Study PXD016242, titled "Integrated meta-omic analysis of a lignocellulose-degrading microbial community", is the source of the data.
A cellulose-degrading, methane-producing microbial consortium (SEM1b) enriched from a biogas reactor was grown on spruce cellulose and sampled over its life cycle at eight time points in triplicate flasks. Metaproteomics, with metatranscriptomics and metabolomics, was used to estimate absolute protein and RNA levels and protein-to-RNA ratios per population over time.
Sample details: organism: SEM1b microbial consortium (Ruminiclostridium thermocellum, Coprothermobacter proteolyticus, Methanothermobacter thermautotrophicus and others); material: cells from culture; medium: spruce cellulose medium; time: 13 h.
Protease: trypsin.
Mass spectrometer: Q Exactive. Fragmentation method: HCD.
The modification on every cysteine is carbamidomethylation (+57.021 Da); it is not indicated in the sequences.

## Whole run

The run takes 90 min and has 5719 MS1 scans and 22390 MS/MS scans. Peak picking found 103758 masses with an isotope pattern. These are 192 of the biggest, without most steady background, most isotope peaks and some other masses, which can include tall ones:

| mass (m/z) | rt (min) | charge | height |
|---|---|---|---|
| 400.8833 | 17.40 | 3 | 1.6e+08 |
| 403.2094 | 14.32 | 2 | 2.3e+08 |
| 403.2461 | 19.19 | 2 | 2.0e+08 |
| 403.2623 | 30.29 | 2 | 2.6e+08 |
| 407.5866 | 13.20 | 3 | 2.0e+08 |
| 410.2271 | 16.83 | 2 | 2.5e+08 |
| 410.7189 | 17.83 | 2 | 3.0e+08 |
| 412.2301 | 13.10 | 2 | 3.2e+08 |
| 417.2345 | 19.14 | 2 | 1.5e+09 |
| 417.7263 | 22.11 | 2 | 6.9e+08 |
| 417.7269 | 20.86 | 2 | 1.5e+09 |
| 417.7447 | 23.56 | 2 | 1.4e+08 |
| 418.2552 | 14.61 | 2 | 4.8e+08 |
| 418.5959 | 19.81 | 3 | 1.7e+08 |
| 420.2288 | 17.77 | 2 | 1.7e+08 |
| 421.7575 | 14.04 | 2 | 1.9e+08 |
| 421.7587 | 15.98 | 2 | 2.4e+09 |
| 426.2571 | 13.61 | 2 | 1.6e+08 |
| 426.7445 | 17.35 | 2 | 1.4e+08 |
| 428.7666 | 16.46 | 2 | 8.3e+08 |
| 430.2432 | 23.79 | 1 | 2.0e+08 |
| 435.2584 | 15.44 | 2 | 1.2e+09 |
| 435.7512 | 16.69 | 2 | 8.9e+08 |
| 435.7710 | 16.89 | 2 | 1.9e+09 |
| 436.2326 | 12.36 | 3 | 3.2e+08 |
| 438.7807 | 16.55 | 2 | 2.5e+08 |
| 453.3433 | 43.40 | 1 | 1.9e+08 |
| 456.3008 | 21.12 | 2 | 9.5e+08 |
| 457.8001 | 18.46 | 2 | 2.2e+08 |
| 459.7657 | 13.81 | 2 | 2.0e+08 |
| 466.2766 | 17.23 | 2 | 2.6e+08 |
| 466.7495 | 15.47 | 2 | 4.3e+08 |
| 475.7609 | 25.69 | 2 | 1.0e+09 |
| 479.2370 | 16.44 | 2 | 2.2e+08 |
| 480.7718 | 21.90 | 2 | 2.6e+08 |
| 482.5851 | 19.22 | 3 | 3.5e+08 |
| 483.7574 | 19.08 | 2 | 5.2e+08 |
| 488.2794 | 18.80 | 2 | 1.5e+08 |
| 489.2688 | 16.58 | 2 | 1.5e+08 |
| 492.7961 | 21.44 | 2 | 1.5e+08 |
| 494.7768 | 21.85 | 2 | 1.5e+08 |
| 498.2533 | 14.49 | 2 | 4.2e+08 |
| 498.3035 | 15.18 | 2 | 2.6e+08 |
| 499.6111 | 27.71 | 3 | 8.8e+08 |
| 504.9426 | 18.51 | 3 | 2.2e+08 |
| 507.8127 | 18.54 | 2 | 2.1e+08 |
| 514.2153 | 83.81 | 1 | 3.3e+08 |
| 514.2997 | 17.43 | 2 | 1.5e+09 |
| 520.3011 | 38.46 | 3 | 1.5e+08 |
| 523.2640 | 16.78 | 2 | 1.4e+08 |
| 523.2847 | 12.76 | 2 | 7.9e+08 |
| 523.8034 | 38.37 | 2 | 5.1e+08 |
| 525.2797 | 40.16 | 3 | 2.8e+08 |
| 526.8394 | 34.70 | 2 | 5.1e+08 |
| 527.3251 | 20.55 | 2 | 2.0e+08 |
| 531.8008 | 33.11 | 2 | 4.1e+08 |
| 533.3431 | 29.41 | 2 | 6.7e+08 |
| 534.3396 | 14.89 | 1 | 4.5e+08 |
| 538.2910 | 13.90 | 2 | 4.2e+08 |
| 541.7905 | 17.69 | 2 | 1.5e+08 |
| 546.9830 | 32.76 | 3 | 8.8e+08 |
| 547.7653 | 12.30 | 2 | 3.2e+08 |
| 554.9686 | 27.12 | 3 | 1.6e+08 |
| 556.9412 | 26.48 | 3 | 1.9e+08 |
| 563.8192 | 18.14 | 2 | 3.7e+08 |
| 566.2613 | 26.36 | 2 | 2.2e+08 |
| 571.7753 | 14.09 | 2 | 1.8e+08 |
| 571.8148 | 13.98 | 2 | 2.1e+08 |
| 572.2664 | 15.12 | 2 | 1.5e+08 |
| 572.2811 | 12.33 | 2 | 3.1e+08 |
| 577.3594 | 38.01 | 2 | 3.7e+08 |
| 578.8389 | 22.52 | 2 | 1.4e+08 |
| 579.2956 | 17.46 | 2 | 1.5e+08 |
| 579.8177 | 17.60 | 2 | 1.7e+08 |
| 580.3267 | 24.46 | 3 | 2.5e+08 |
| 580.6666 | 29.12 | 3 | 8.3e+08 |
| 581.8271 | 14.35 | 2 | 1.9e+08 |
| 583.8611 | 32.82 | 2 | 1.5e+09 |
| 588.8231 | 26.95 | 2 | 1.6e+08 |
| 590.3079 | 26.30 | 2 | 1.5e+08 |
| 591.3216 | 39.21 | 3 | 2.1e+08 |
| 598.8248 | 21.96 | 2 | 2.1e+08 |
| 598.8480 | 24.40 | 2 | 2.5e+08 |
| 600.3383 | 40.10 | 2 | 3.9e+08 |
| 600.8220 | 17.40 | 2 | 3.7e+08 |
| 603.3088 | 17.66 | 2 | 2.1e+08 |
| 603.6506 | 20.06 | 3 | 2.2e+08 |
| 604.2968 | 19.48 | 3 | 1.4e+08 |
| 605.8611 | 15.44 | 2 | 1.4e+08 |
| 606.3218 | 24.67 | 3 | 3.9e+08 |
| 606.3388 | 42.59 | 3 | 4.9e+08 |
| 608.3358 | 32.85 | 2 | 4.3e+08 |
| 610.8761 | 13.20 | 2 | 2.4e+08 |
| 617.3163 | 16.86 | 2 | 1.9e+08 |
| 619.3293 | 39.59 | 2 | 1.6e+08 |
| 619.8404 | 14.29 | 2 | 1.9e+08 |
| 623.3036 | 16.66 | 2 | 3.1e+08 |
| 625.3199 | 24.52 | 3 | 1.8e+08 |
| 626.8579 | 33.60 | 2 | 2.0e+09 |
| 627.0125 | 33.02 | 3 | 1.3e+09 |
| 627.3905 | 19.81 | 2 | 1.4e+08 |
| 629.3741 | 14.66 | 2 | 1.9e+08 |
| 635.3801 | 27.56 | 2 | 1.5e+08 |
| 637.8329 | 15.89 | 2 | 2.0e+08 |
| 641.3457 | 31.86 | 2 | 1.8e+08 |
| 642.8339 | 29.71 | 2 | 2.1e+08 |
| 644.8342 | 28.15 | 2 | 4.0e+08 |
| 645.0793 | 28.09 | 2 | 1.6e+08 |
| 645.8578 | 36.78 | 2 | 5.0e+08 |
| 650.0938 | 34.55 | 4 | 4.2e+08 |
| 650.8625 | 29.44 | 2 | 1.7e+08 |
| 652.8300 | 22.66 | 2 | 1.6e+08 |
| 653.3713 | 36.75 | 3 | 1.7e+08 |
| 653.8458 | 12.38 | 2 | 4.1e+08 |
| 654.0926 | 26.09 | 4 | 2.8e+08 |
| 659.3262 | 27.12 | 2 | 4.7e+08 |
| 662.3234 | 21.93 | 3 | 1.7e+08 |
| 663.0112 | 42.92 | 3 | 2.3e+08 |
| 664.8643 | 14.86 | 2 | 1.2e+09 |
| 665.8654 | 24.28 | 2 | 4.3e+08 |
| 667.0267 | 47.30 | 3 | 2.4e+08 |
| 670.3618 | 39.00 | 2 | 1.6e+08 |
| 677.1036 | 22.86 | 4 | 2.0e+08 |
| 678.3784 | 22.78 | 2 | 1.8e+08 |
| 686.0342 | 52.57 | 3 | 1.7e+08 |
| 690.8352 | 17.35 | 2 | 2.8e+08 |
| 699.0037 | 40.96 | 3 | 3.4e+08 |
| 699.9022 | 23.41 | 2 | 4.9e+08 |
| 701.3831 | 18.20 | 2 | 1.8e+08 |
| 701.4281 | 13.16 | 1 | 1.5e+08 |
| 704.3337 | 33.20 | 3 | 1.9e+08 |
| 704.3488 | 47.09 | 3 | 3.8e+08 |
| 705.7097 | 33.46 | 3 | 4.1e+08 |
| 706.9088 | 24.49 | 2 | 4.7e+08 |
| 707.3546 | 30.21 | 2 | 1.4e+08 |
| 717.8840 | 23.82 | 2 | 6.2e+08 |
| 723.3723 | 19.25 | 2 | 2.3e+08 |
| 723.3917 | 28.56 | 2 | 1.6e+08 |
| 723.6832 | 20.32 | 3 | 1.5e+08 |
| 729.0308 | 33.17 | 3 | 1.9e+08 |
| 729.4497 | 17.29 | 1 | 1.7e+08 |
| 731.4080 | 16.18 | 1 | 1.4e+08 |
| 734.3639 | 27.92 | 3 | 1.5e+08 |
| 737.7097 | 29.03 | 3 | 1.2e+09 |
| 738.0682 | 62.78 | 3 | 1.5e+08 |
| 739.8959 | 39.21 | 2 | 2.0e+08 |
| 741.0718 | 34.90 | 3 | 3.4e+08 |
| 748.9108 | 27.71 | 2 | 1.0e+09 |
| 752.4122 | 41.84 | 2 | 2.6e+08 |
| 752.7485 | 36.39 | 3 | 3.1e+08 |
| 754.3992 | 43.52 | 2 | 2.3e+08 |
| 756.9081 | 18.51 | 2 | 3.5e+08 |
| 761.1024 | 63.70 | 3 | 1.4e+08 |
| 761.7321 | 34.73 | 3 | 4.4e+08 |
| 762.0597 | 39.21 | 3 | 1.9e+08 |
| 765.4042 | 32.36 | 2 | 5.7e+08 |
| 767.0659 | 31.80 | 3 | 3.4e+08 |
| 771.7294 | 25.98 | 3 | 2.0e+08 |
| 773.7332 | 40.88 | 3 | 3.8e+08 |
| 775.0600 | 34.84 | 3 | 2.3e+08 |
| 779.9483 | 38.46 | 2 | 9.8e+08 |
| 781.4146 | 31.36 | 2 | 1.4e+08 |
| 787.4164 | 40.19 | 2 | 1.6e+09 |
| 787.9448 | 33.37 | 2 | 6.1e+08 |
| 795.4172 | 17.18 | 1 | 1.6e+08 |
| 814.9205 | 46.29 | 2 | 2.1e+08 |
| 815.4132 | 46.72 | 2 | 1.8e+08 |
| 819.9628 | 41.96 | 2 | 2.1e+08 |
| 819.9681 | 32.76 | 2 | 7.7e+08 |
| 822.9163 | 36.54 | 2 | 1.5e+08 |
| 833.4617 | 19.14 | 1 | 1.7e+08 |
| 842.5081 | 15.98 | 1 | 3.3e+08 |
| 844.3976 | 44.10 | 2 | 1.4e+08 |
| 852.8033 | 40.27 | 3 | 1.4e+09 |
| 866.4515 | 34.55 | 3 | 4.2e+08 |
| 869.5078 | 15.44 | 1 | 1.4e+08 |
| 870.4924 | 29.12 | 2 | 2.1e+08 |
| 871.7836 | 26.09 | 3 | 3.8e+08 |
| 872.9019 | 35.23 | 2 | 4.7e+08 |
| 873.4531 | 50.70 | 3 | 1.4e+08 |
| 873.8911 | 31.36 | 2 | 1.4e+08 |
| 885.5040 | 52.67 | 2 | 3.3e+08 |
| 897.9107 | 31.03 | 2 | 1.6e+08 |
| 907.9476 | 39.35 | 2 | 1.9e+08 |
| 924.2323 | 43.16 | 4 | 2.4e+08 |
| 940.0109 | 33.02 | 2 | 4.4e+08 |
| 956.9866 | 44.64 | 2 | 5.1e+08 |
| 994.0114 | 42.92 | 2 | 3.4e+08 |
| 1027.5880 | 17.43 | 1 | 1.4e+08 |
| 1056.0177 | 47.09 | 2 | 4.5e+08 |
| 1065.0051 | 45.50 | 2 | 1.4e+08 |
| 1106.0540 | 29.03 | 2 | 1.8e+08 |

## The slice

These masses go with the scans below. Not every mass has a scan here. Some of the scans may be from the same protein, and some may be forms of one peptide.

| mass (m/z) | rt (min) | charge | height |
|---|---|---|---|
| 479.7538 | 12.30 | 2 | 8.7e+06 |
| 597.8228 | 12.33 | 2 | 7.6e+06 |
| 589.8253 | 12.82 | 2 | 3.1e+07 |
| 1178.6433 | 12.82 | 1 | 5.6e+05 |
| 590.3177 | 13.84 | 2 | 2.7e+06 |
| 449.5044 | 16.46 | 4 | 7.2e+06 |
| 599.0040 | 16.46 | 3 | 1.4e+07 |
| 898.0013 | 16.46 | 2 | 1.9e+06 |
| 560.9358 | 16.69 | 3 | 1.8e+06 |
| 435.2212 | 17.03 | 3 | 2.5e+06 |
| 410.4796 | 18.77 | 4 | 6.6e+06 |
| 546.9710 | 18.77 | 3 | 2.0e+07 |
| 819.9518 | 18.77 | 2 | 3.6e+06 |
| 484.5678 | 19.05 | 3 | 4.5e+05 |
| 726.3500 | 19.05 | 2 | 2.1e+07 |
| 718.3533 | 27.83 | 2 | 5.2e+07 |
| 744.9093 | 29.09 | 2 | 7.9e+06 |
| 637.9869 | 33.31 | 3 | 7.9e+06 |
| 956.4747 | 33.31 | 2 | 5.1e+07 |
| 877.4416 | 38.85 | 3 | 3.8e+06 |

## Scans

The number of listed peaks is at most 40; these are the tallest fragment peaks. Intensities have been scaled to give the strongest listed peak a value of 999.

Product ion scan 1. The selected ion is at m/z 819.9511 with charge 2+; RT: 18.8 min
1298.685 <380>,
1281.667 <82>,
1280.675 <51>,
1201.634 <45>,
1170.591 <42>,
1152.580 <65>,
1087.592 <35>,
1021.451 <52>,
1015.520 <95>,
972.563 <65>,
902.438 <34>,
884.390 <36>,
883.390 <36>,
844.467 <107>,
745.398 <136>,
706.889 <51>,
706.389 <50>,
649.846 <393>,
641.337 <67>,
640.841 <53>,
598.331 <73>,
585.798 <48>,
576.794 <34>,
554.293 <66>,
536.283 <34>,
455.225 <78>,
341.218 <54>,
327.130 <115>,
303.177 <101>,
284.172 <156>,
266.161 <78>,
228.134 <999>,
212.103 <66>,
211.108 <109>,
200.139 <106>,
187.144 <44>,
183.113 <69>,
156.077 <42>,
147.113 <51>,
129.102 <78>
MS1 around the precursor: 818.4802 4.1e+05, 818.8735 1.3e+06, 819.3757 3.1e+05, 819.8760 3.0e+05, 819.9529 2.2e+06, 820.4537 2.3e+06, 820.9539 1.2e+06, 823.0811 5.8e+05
ID: LNIPNDKVFSNLHK
Certainty: 99%
Peak labels: 147.113 = y1; 284.172 = y2; 598.331 = y5; 745.398 = y6; 844.467 = y7; 972.563 = y8; 1087.592 = y9; 1201.634 = y10; 1298.685 = y11; 649.846 = y11^2+; 706.389 = y12^2+; 228.134 = b2; 341.218 = b3; 129.102 = y1-18; 266.161 = y2-18; 1280.675 = y11-18; 1281.667 = y11-17; 640.841 = y11-18^2+; 641.337 = y11-17^2+; 211.108 = b2-17; 200.139 = a2; 212.103 = int PN; 327.130 = int PND; 455.225 = int PNDK; 554.293 = int PNDKV; 706.889 = y12^2+ isotope

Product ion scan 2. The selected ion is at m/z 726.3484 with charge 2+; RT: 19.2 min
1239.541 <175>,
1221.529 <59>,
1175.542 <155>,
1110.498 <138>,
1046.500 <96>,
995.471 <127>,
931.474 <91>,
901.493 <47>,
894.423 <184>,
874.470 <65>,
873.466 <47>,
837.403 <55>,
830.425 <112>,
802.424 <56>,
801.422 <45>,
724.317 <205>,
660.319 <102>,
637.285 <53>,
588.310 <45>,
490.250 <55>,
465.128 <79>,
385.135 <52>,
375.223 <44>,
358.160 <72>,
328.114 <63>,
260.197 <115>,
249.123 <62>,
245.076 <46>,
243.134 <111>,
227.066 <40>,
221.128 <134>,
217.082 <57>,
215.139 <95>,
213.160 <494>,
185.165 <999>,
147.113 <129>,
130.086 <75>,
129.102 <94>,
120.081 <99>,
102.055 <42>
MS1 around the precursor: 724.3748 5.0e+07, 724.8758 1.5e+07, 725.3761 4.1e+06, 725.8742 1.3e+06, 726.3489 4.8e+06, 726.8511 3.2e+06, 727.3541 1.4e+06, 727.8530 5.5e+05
ID: VLEDTGLSM[Oxidation]DDIK
Certainty: 99%
Peak labels: 147.113 = y1; 260.197 = y2; 375.223 = y3; 490.250 = y4; 637.285 = y5; 724.317 = y6; 837.403 = y7; 894.423 = y8; 995.471 = y9; 1110.498 = y10; 1239.541 = y11; 213.160 = b2; 129.102 = y1-18; 130.086 = y1-17; 660.319 = y6-64; 830.425 = y8-64; 931.474 = y9-64; 1046.500 = y10-64; 1175.542 = y11-64; 1221.529 = y11-18; 185.165 = a2; 215.139 = int LE-28; 217.082 = int DT; 227.066 = int ED-18; 243.134 = int LE; 245.076 = int ED; 358.160 = int LED; 465.128 = int SM[Oxidation]DD; 102.055 = E immonium

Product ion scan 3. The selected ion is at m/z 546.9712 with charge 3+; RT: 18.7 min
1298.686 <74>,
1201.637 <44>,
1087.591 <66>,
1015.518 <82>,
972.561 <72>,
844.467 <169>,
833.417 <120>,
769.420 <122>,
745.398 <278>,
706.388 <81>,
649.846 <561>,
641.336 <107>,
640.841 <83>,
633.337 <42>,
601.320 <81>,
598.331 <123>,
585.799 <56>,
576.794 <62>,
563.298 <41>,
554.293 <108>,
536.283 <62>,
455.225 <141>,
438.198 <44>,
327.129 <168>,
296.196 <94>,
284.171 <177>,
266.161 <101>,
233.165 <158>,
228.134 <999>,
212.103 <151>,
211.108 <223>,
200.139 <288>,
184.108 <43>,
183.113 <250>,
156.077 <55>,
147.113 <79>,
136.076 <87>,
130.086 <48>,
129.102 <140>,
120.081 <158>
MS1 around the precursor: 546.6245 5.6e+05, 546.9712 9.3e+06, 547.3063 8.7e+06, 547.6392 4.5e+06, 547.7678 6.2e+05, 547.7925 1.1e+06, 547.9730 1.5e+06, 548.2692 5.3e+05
The same neutral mass as scan 1, at another charge and at about the same time. Shared peaks include scan 1's y6, y7, y8, y9, y10, y11, y11^2+ and y12^2+.
ID: LNIPNDKVFSNLHK
Certainty: 99%
Peak labels: 147.113 = y1; 284.171 = y2; 598.331 = y5; 745.398 = y6; 844.467 = y7; 972.561 = y8; 1087.591 = y9; 1201.637 = y10; 601.320 = y10^2+; 1298.686 = y11; 649.846 = y11^2+; 706.388 = y12^2+; 228.134 = b2; 129.102 = y1-18; 130.086 = y1-17; 266.161 = y2-18; 640.841 = y11-18^2+; 641.336 = y11-17^2+; 211.108 = b2-17; 200.139 = a2; 184.108 = int PN-28; 212.103 = int PN; 327.129 = int PND; 455.225 = int PNDK; 554.293 = int PNDKV; 120.081 = F immonium

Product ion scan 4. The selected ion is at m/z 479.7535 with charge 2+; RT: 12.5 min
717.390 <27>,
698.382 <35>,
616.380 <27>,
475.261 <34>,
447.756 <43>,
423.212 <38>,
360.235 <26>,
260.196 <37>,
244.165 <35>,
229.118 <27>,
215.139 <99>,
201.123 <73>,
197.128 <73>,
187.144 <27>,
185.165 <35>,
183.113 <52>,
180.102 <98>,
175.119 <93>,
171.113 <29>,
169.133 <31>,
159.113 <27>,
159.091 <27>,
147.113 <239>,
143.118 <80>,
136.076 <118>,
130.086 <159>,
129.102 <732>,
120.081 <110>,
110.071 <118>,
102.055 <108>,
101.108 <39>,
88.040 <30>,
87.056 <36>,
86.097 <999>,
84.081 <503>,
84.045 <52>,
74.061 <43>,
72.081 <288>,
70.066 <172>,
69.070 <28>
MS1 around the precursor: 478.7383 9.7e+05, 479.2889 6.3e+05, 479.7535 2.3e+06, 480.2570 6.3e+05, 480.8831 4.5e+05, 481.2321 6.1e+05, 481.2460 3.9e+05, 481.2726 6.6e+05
ID: IM[Oxidation]EHATIK
Certainty: 99%
Peak labels: 147.113 = y1; 260.196 = y2; 698.382 = y6; 423.212 = y7^2+; 129.102 = y1-18; 130.086 = y1-17; 197.128 = b2-64; 447.756 = precursor-64^2+; 74.061 = T immonium; 84.045 = E-18 immonium; 84.081 = K-17 immonium; 86.097 = L/I immonium; 101.108 = K immonium; 102.055 = E immonium; 110.071 = H immonium

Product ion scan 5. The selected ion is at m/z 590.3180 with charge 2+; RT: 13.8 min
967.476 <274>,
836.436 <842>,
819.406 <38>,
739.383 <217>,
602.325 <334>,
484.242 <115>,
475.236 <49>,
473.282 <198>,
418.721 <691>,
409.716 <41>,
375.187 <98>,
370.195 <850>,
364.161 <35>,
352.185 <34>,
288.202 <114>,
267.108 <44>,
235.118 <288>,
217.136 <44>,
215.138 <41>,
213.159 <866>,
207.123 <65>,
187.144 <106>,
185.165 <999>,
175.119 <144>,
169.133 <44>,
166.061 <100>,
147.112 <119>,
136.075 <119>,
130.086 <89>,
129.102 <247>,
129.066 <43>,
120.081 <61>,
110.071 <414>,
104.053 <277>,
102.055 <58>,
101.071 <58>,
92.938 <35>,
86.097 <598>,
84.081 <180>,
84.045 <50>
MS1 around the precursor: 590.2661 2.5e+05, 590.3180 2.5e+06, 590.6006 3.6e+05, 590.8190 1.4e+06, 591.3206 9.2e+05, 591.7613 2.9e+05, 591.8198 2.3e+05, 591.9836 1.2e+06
ID: VIMPHQ[Deamidated]ANIR
Certainty: 99%
Peak labels: 175.119 = y1; 288.202 = y2; 473.282 = y4; 602.325 = y5; 739.383 = y6; 370.195 = y6^2+; 836.436 = y7; 418.721 = y7^2+; 967.476 = y8; 484.242 = y8^2+; 213.159 = b2; 819.406 = y7-17; 185.165 = a2; 207.123 = int PH-28; 235.118 = int PH; 267.108 = int HQ[Deamidated]; 364.161 = int PHQ[Deamidated]; 86.097 = L/I immonium; 104.053 = M immonium; 110.071 = H immonium

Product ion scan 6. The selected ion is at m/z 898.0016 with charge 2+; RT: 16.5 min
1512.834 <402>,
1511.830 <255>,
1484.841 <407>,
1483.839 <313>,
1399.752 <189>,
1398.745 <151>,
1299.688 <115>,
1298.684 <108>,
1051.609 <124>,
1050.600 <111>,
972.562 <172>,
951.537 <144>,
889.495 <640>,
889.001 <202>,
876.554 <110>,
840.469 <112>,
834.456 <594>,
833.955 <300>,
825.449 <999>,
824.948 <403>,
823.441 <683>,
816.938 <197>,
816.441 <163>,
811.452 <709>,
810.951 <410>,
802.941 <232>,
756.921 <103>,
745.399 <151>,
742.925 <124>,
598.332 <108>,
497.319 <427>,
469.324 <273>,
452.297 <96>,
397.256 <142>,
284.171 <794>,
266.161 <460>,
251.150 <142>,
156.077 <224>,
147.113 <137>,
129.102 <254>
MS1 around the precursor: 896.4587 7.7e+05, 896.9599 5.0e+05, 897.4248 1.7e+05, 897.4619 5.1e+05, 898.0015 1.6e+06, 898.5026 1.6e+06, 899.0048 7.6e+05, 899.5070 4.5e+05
Compared with scan 3, the neutral mass is about 156.10 Da heavier. Shared peaks include that scan's y1, y2, y5, y6, y8 and y11.
ID: RLNIPNDKVFSNLHK
Certainty: 99%
Peak labels: 147.113 = y1; 284.171 = y2; 397.256 = y3; 598.332 = y5; 745.399 = y6; 972.562 = y8; 1298.684 = y11; 497.319 = b4; 823.441 = b7; 951.537 = b8; 1050.600 = b9; 1398.745 = b12; 1511.830 = b13; 824.948 = b14^2+; 129.102 = y1-18; 266.161 = y2-18; 810.951 = y14-18^2+; 816.441 = b14-17^2+; 469.324 = a4; 1483.839 = a13; 889.001 = precursor-18^2+; 889.495 = precursor-17^2+; 251.150 = int LH; 811.452 = y14-18^2+ isotope; 816.938 = b14-17^2+ isotope; 1051.609 = b9 isotope; 1299.688 = y11 isotope; 1399.752 = b12 isotope; 1484.841 = a13 isotope; 1512.834 = b13 isotope

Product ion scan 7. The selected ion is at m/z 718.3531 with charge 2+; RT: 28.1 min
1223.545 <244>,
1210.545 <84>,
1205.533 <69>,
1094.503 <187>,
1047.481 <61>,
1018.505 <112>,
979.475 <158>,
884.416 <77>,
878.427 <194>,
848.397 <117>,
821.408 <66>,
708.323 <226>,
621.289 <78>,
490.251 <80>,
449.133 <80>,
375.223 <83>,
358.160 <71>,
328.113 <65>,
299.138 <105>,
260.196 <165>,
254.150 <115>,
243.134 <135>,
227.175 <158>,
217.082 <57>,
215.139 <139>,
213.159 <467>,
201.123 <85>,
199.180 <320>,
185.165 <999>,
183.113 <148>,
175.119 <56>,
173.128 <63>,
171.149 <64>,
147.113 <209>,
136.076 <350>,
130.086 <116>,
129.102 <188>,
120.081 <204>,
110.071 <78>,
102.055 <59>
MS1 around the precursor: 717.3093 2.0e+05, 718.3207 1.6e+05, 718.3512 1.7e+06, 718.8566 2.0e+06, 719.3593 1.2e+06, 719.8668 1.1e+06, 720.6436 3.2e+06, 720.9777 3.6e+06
Relative to scan 2, this peptide measures about 15.99 Da lighter. The peaks in common include that scan's b2, y1, y2, y3 and y4. Moved by the same mass: scan 2's y5 to 621.289, y6 to 708.323, y7 to 821.408, y8 to 878.427, y9 to 979.475.
ID: VLEDTGLSMDDIK
Certainty: 99%
Peak labels: 147.113 = y1; 260.196 = y2; 375.223 = y3; 490.251 = y4; 621.289 = y5; 708.323 = y6; 821.408 = y7; 878.427 = y8; 979.475 = y9; 1094.503 = y10; 1223.545 = y11; 213.159 = b2; 129.102 = y1-18; 130.086 = y1-17; 1205.533 = y11-18; 185.165 = a2; 173.128 = int LS-28; 183.113 = int LS-18; 201.123 = int LS; 215.139 = int LE-28; 217.082 = int DT; 243.134 = int LE; 358.160 = int LED; 449.133 = int SMDD; 102.055 = E immonium

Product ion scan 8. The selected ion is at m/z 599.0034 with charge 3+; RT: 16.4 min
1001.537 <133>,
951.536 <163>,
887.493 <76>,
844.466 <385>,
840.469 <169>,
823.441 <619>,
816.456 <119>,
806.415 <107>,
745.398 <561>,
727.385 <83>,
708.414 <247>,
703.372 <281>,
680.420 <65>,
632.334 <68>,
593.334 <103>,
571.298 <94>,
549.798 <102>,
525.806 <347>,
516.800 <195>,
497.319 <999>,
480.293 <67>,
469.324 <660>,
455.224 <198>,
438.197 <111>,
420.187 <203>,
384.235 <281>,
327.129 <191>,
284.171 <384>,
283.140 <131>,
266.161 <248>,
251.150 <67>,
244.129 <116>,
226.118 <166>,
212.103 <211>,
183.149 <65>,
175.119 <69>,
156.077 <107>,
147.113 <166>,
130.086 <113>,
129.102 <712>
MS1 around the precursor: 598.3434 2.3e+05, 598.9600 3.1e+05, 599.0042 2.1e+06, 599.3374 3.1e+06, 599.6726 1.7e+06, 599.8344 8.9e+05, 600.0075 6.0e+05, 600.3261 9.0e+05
The same neutral mass as scan 6, in a different charge state and at about the same time. The peaks in common include scan 6's b4, b7, b8, y1, y2 and y6.
ID: RLNIPNDKVFSNLHK
Certainty: 99%
Peak labels: 147.113 = y1; 284.171 = y2; 745.398 = y6; 844.466 = y7; 384.235 = b3; 497.319 = b4; 708.414 = b6; 823.441 = b7; 951.536 = b8; 525.806 = b9^2+; 129.102 = y1-18; 130.086 = y1-17; 266.161 = y2-18; 727.385 = y6-18; 480.293 = b4-17; 806.415 = b7-17; 516.800 = b9-18^2+; 469.324 = a4; 680.420 = a6; 212.103 = int PN; 244.129 = int DK; 251.150 = int LH; 327.129 = int PND; 455.224 = int PNDK

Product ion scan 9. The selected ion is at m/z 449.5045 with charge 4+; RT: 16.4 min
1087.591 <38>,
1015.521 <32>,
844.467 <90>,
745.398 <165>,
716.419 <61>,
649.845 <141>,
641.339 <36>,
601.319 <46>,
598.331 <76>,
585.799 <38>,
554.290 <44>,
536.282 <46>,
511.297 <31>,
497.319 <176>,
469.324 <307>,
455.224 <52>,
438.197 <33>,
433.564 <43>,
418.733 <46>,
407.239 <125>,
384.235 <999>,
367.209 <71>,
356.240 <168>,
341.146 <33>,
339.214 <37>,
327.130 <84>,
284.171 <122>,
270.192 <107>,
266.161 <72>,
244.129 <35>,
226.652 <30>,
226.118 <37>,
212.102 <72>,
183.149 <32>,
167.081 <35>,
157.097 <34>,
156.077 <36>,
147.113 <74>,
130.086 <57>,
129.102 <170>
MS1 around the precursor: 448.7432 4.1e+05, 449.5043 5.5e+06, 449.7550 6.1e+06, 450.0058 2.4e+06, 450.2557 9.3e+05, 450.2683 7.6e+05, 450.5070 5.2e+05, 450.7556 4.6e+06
Same neutral mass as scan 6, in a different charge state and at about the same time. The peaks in common include scan 6's b4, y1, y2, y5 and y6.
ID: RLNIPNDKVFSNLHK
Certainty: 99%
Peak labels: 147.113 = y1; 284.171 = y2; 511.297 = y4; 598.331 = y5; 745.398 = y6; 844.467 = y7; 1087.591 = y9; 601.319 = y10^2+; 649.845 = y11^2+; 433.564 = y11^3+; 270.192 = b2; 384.235 = b3; 497.319 = b4; 129.102 = y1-18; 130.086 = y1-17; 266.161 = y2-18; 367.209 = b3-17; 356.240 = a3; 469.324 = a4; 212.102 = int PN; 244.129 = int DK; 327.130 = int PND; 455.224 = int PNDK; 554.290 = int PNDKV

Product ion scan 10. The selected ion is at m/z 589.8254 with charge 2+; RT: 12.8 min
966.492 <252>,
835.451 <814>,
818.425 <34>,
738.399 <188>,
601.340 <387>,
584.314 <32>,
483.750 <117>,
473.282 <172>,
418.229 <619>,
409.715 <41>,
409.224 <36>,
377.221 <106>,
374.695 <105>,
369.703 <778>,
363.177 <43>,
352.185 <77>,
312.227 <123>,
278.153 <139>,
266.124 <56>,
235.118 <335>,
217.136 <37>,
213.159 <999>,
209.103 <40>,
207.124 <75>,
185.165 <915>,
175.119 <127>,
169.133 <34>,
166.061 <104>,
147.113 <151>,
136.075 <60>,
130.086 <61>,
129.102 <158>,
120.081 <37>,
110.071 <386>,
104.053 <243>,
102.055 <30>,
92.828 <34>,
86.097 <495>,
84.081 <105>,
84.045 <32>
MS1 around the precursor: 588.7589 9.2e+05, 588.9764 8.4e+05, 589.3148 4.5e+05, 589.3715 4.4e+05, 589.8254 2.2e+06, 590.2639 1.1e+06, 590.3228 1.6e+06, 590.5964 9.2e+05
Against scan 5, this peptide measures about 0.99 Da lighter. Recurring here: scan 5's b2, y1 and y4. Shifted by that mass, divided by the ion's charge: that scan's y5 to 601.340, y6 to 738.399, y6^2+ to 369.703, y7 to 835.451, y7^2+ to 418.229.
ID: VIMPHQANIR
Certainty: 99%
Peak labels: 175.119 = y1; 473.282 = y4; 601.340 = y5; 738.399 = y6; 369.703 = y6^2+; 835.451 = y7; 418.229 = y7^2+; 966.492 = y8; 483.750 = y8^2+; 213.159 = b2; 584.314 = y5-17; 818.425 = y7-17; 409.715 = y7-17^2+; 185.165 = a2; 207.124 = int PH-28; 235.118 = int PH; 266.124 = int HQ; 363.177 = int PHQ; 84.045 = Q-17 immonium; 86.097 = L/I immonium; 104.053 = M immonium; 110.071 = H immonium

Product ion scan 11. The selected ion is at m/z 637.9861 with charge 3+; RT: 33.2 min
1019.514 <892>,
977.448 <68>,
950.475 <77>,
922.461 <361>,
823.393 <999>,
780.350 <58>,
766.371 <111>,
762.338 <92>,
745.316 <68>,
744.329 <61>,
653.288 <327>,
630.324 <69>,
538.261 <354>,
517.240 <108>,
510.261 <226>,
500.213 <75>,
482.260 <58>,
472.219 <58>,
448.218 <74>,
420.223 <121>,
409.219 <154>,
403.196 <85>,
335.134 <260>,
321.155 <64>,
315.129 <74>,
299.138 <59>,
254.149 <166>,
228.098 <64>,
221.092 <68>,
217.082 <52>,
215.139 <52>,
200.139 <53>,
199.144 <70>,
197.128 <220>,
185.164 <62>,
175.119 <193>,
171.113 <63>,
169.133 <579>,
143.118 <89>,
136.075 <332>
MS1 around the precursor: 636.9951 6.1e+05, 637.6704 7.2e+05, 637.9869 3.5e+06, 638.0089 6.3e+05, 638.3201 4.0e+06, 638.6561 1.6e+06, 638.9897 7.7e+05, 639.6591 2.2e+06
ID: YGNISSASIPVGLDEAYR
Certainty: 99%
Peak labels: 175.119 = y1; 409.219 = y3; 538.261 = y4; 653.288 = y5; 766.371 = y6; 823.393 = y7; 922.461 = y8; 1019.514 = y9; 510.261 = y9^2+; 221.092 = b2; 335.134 = b3; 448.218 = b4; 780.350 = b8; 321.155 = y2-17; 403.196 = y7-18^2+; 517.240 = b5-18; 762.338 = b8-18; 420.223 = a4; 143.118 = int GL-28; 169.133 = int PV-28; 171.113 = int GL; 197.128 = int PV; 254.149 = int PVG; 482.260 = int PVGLD; 136.075 = Y immonium

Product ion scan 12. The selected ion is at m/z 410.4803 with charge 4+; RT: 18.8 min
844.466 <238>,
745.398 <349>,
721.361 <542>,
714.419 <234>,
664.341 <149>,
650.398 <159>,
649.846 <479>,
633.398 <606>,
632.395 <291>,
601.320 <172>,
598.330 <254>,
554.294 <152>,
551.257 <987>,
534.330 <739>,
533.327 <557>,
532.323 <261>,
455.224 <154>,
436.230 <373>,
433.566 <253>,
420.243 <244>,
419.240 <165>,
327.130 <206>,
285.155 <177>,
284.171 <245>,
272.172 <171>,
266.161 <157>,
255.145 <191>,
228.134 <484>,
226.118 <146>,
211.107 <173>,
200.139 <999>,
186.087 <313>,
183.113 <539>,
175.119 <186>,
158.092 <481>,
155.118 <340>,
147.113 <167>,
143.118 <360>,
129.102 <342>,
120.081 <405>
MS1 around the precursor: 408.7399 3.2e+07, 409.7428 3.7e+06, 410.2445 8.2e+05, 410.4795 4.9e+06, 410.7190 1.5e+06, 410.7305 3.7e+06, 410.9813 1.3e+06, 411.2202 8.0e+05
The same neutral mass as scan 3, in a different charge state and at about the same time. Recurring here: scan 3's b2, y1, y2, y5, y6, y7, y10^2+ and y11^2+.
ID: LNIPNDKVFSNLHK
Certainty: 99%
Peak labels: 147.113 = y1; 284.171 = y2; 598.330 = y5; 745.398 = y6; 844.466 = y7; 601.320 = y10^2+; 649.846 = y11^2+; 433.566 = y11^3+; 228.134 = b2; 129.102 = y1-18; 266.161 = y2-18; 211.107 = b2-17; 200.139 = a2; 327.130 = int PND; 455.224 = int PNDK; 554.294 = int PNDKV; 120.081 = F immonium

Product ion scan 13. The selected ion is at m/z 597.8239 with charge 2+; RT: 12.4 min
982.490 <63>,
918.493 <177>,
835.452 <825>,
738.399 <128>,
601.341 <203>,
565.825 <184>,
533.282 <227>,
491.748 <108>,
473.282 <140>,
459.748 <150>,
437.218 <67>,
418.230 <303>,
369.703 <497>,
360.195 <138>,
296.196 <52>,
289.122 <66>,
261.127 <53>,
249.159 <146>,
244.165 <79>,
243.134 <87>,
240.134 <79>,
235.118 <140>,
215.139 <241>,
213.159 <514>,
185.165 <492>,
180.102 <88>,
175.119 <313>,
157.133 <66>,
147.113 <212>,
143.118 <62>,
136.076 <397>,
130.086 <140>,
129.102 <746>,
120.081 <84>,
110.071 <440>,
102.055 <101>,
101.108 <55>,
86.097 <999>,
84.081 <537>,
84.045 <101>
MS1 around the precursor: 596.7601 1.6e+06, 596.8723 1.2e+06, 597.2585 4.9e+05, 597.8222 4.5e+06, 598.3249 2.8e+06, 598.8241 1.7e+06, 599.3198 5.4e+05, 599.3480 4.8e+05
Compared with scan 10, this peptide measures about 16.00 Da heavier. The peaks in common include scan 10's b2, y1, y4, y5, y6, y6^2+, y7 and y7^2+. Moved by the same mass, divided by the ion's charge: that scan's y8 to 982.490, y8^2+ to 491.748.
ID: VIM[Oxidation]PHQANIR
Certainty: 99%
Peak labels: 175.119 = y1; 473.282 = y4; 601.341 = y5; 738.399 = y6; 369.703 = y6^2+; 835.452 = y7; 418.230 = y7^2+; 982.490 = y8; 491.748 = y8^2+; 213.159 = b2; 360.195 = b3; 918.493 = y8-64; 459.748 = y8-64^2+; 296.196 = b3-64; 185.165 = a2; 565.825 = precursor-64^2+; 235.118 = int PH; 261.127 = int IM[Oxidation]; 84.045 = Q-17 immonium; 86.097 = L/I immonium; 110.071 = H immonium

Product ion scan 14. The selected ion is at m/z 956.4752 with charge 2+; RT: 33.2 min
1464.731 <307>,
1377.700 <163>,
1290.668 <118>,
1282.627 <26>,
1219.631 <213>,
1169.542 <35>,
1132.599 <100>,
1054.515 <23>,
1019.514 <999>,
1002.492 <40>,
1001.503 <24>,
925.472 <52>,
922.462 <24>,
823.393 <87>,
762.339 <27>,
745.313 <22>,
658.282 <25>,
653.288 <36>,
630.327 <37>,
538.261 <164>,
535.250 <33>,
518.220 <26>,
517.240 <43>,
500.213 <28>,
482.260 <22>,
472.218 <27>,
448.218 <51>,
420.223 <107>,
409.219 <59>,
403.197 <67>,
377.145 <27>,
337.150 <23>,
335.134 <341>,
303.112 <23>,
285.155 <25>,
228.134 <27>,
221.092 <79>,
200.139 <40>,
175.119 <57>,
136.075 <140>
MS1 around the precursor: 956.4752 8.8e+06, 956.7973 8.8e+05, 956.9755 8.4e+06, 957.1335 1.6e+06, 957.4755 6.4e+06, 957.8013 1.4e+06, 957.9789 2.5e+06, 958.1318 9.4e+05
Same neutral mass as scan 11, at another charge and at about the same time. Shared peaks include that scan's b4, y1, y3, y4, y5, y7, y8 and y9.
ID: YGNISSASIPVGLDEAYR
Certainty: 99%
Peak labels: 175.119 = y1; 409.219 = y3; 538.261 = y4; 653.288 = y5; 823.393 = y7; 922.462 = y8; 1019.514 = y9; 1132.599 = y10; 1219.631 = y11; 1290.668 = y12; 1377.700 = y13; 1464.731 = y14; 221.092 = b2; 335.134 = b3; 448.218 = b4; 535.250 = b5; 1001.503 = y9-18; 1002.492 = y9-17; 517.240 = b5-18; 518.220 = b5-17; 762.339 = b8-18; 420.223 = a4; 200.139 = int NI-28; 228.134 = int NI; 285.155 = int GNI; 482.260 = int PVGLD; 136.075 = Y immonium

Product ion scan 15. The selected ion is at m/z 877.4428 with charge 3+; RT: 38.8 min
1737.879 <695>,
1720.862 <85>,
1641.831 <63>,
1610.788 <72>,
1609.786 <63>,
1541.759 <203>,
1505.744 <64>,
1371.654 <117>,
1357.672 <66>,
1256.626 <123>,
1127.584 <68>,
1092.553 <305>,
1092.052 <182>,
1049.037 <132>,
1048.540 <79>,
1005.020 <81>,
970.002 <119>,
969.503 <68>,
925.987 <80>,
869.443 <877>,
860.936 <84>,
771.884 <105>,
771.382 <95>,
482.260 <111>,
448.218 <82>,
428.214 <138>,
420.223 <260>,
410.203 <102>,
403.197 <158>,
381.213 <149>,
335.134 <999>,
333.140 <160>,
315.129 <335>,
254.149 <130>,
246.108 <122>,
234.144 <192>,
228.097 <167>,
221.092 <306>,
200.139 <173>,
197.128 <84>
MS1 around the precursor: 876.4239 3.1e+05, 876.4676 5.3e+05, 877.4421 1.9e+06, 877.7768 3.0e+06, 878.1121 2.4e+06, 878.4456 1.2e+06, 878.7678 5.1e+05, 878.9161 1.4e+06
Relative to scan 11, this peptide measures about 718.37 Da heavier. Shared peaks include scan 11's b2, b3 and b4. Moved by the same mass: that scan's y3 to 1127.584 (y9 here), y4 to 1256.626 (y10 here), y5 to 1371.654 (y11 here), y7 to 1541.759 (y13 here), y9 to 1737.879 (y15 here).
ID: YGNISSASIPVGLDEAYRQ[Deamidated]NLFSK
Certainty: 60%
Also possible: YGNISSASIPVGLDEAYRQN[Deamidated]LFSK 35%
Positional isomers that this scan does not fully resolve.
Peak labels (first sequence): 234.144 = y2; 381.213 = y3; 1127.584 = y9; 1256.626 = y10; 1371.654 = y11; 1541.759 = y13; 771.382 = y13^2+; 1737.879 = y15; 869.443 = y15^2+; 925.987 = y16^2+; 969.503 = y17^2+; 1005.020 = y18^2+; 1048.540 = y19^2+; 1092.052 = y20^2+; 221.092 = b2; 335.134 = b3; 448.218 = b4; 1720.862 = y15-17; 860.936 = y15-17^2+; 1357.672 = b14-17; 420.223 = a4; 197.128 = int PV; 228.097 = int SSA-18; 246.108 = int SSA; 254.149 = int PVG; 333.140 = int SSAS; 482.260 = int PVGLD; 771.884 = y13^2+ isotope; 970.002 = y17^2+ isotope; 1049.037 = y19^2+ isotope; 1092.553 = y20^2+ isotope

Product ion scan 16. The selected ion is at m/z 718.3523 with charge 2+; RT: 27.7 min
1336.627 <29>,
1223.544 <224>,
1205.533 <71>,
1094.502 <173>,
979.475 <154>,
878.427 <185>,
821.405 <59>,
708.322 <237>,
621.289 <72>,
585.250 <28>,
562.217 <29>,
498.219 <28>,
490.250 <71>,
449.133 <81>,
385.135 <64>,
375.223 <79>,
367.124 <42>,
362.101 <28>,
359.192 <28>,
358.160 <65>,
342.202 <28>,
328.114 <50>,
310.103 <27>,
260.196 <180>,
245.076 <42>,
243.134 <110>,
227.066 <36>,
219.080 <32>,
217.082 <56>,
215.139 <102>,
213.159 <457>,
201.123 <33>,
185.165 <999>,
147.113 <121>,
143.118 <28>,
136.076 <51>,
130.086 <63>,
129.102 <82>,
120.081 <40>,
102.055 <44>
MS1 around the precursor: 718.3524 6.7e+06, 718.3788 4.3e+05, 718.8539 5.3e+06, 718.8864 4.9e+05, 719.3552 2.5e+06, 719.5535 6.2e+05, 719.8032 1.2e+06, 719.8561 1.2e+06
The same precursor as scan 7 and at about the same time. The peaks in common include that scan's y4, y5, y6, y7, y8, y9, y10 and y11.
ID: VLEDTGLSMDDIK
Certainty: 99%
Peak labels: 147.113 = y1; 260.196 = y2; 375.223 = y3; 490.250 = y4; 621.289 = y5; 708.322 = y6; 821.405 = y7; 878.427 = y8; 979.475 = y9; 1094.502 = y10; 1223.544 = y11; 1336.627 = y12; 213.159 = b2; 342.202 = b3; 129.102 = y1-18; 130.086 = y1-17; 1205.533 = y11-18; 185.165 = a2; 201.123 = int LS; 215.139 = int LE-28; 217.082 = int DT; 219.080 = int SM; 227.066 = int ED-18; 243.134 = int LE; 245.076 = int ED; 358.160 = int LED; 359.192 = int TGLS; 362.101 = int MDD; 449.133 = int SMDD; 102.055 = E immonium

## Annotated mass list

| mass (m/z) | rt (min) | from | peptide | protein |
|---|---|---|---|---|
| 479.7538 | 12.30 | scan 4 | IM[Oxidation]EHATIK | fabH |
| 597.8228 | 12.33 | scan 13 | VIM[Oxidation]PHQANIR | fabH |
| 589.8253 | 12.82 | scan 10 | VIMPHQANIR | fabH |
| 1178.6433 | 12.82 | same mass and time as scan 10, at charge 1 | VIMPHQANIR | fabH |
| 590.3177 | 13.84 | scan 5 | VIMPHQ[Deamidated]ANIR | fabH |
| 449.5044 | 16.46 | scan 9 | RLNIPNDKVFSNLHK | fabH |
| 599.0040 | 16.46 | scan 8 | RLNIPNDKVFSNLHK | fabH |
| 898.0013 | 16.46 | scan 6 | RLNIPNDKVFSNLHK | fabH |
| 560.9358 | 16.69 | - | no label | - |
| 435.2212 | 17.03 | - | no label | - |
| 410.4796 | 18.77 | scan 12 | LNIPNDKVFSNLHK | fabH |
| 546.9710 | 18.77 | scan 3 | LNIPNDKVFSNLHK | fabH |
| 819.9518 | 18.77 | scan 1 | LNIPNDKVFSNLHK | fabH |
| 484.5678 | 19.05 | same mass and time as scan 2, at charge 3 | VLEDTGLSM[Oxidation]DDIK | fabH |
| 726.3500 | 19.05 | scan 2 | VLEDTGLSM[Oxidation]DDIK | fabH |
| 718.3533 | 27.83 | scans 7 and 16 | VLEDTGLSMDDIK | fabH |
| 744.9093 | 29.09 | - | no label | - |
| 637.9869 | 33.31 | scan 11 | YGNISSASIPVGLDEAYR | fabH |
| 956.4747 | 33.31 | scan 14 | YGNISSASIPVGLDEAYR | fabH |
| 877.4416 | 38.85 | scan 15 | YGNISSASIPVGLDEAYRQ[Deamidated]NLFSK (site uncertain) | fabH |

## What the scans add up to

- Scans 1, 2, 3, 4, 5, 6, 7, 8, 9, 10, 11, 12, 13, 14, 15 and 16: 7 peptides of Beta-ketoacyl-[acyl-carrier-protein] synthase III (fabH, A3DDZ1, Acetivibrio thermocellus). These scans cover residues 231-261 and 269-307 of its 331 residues.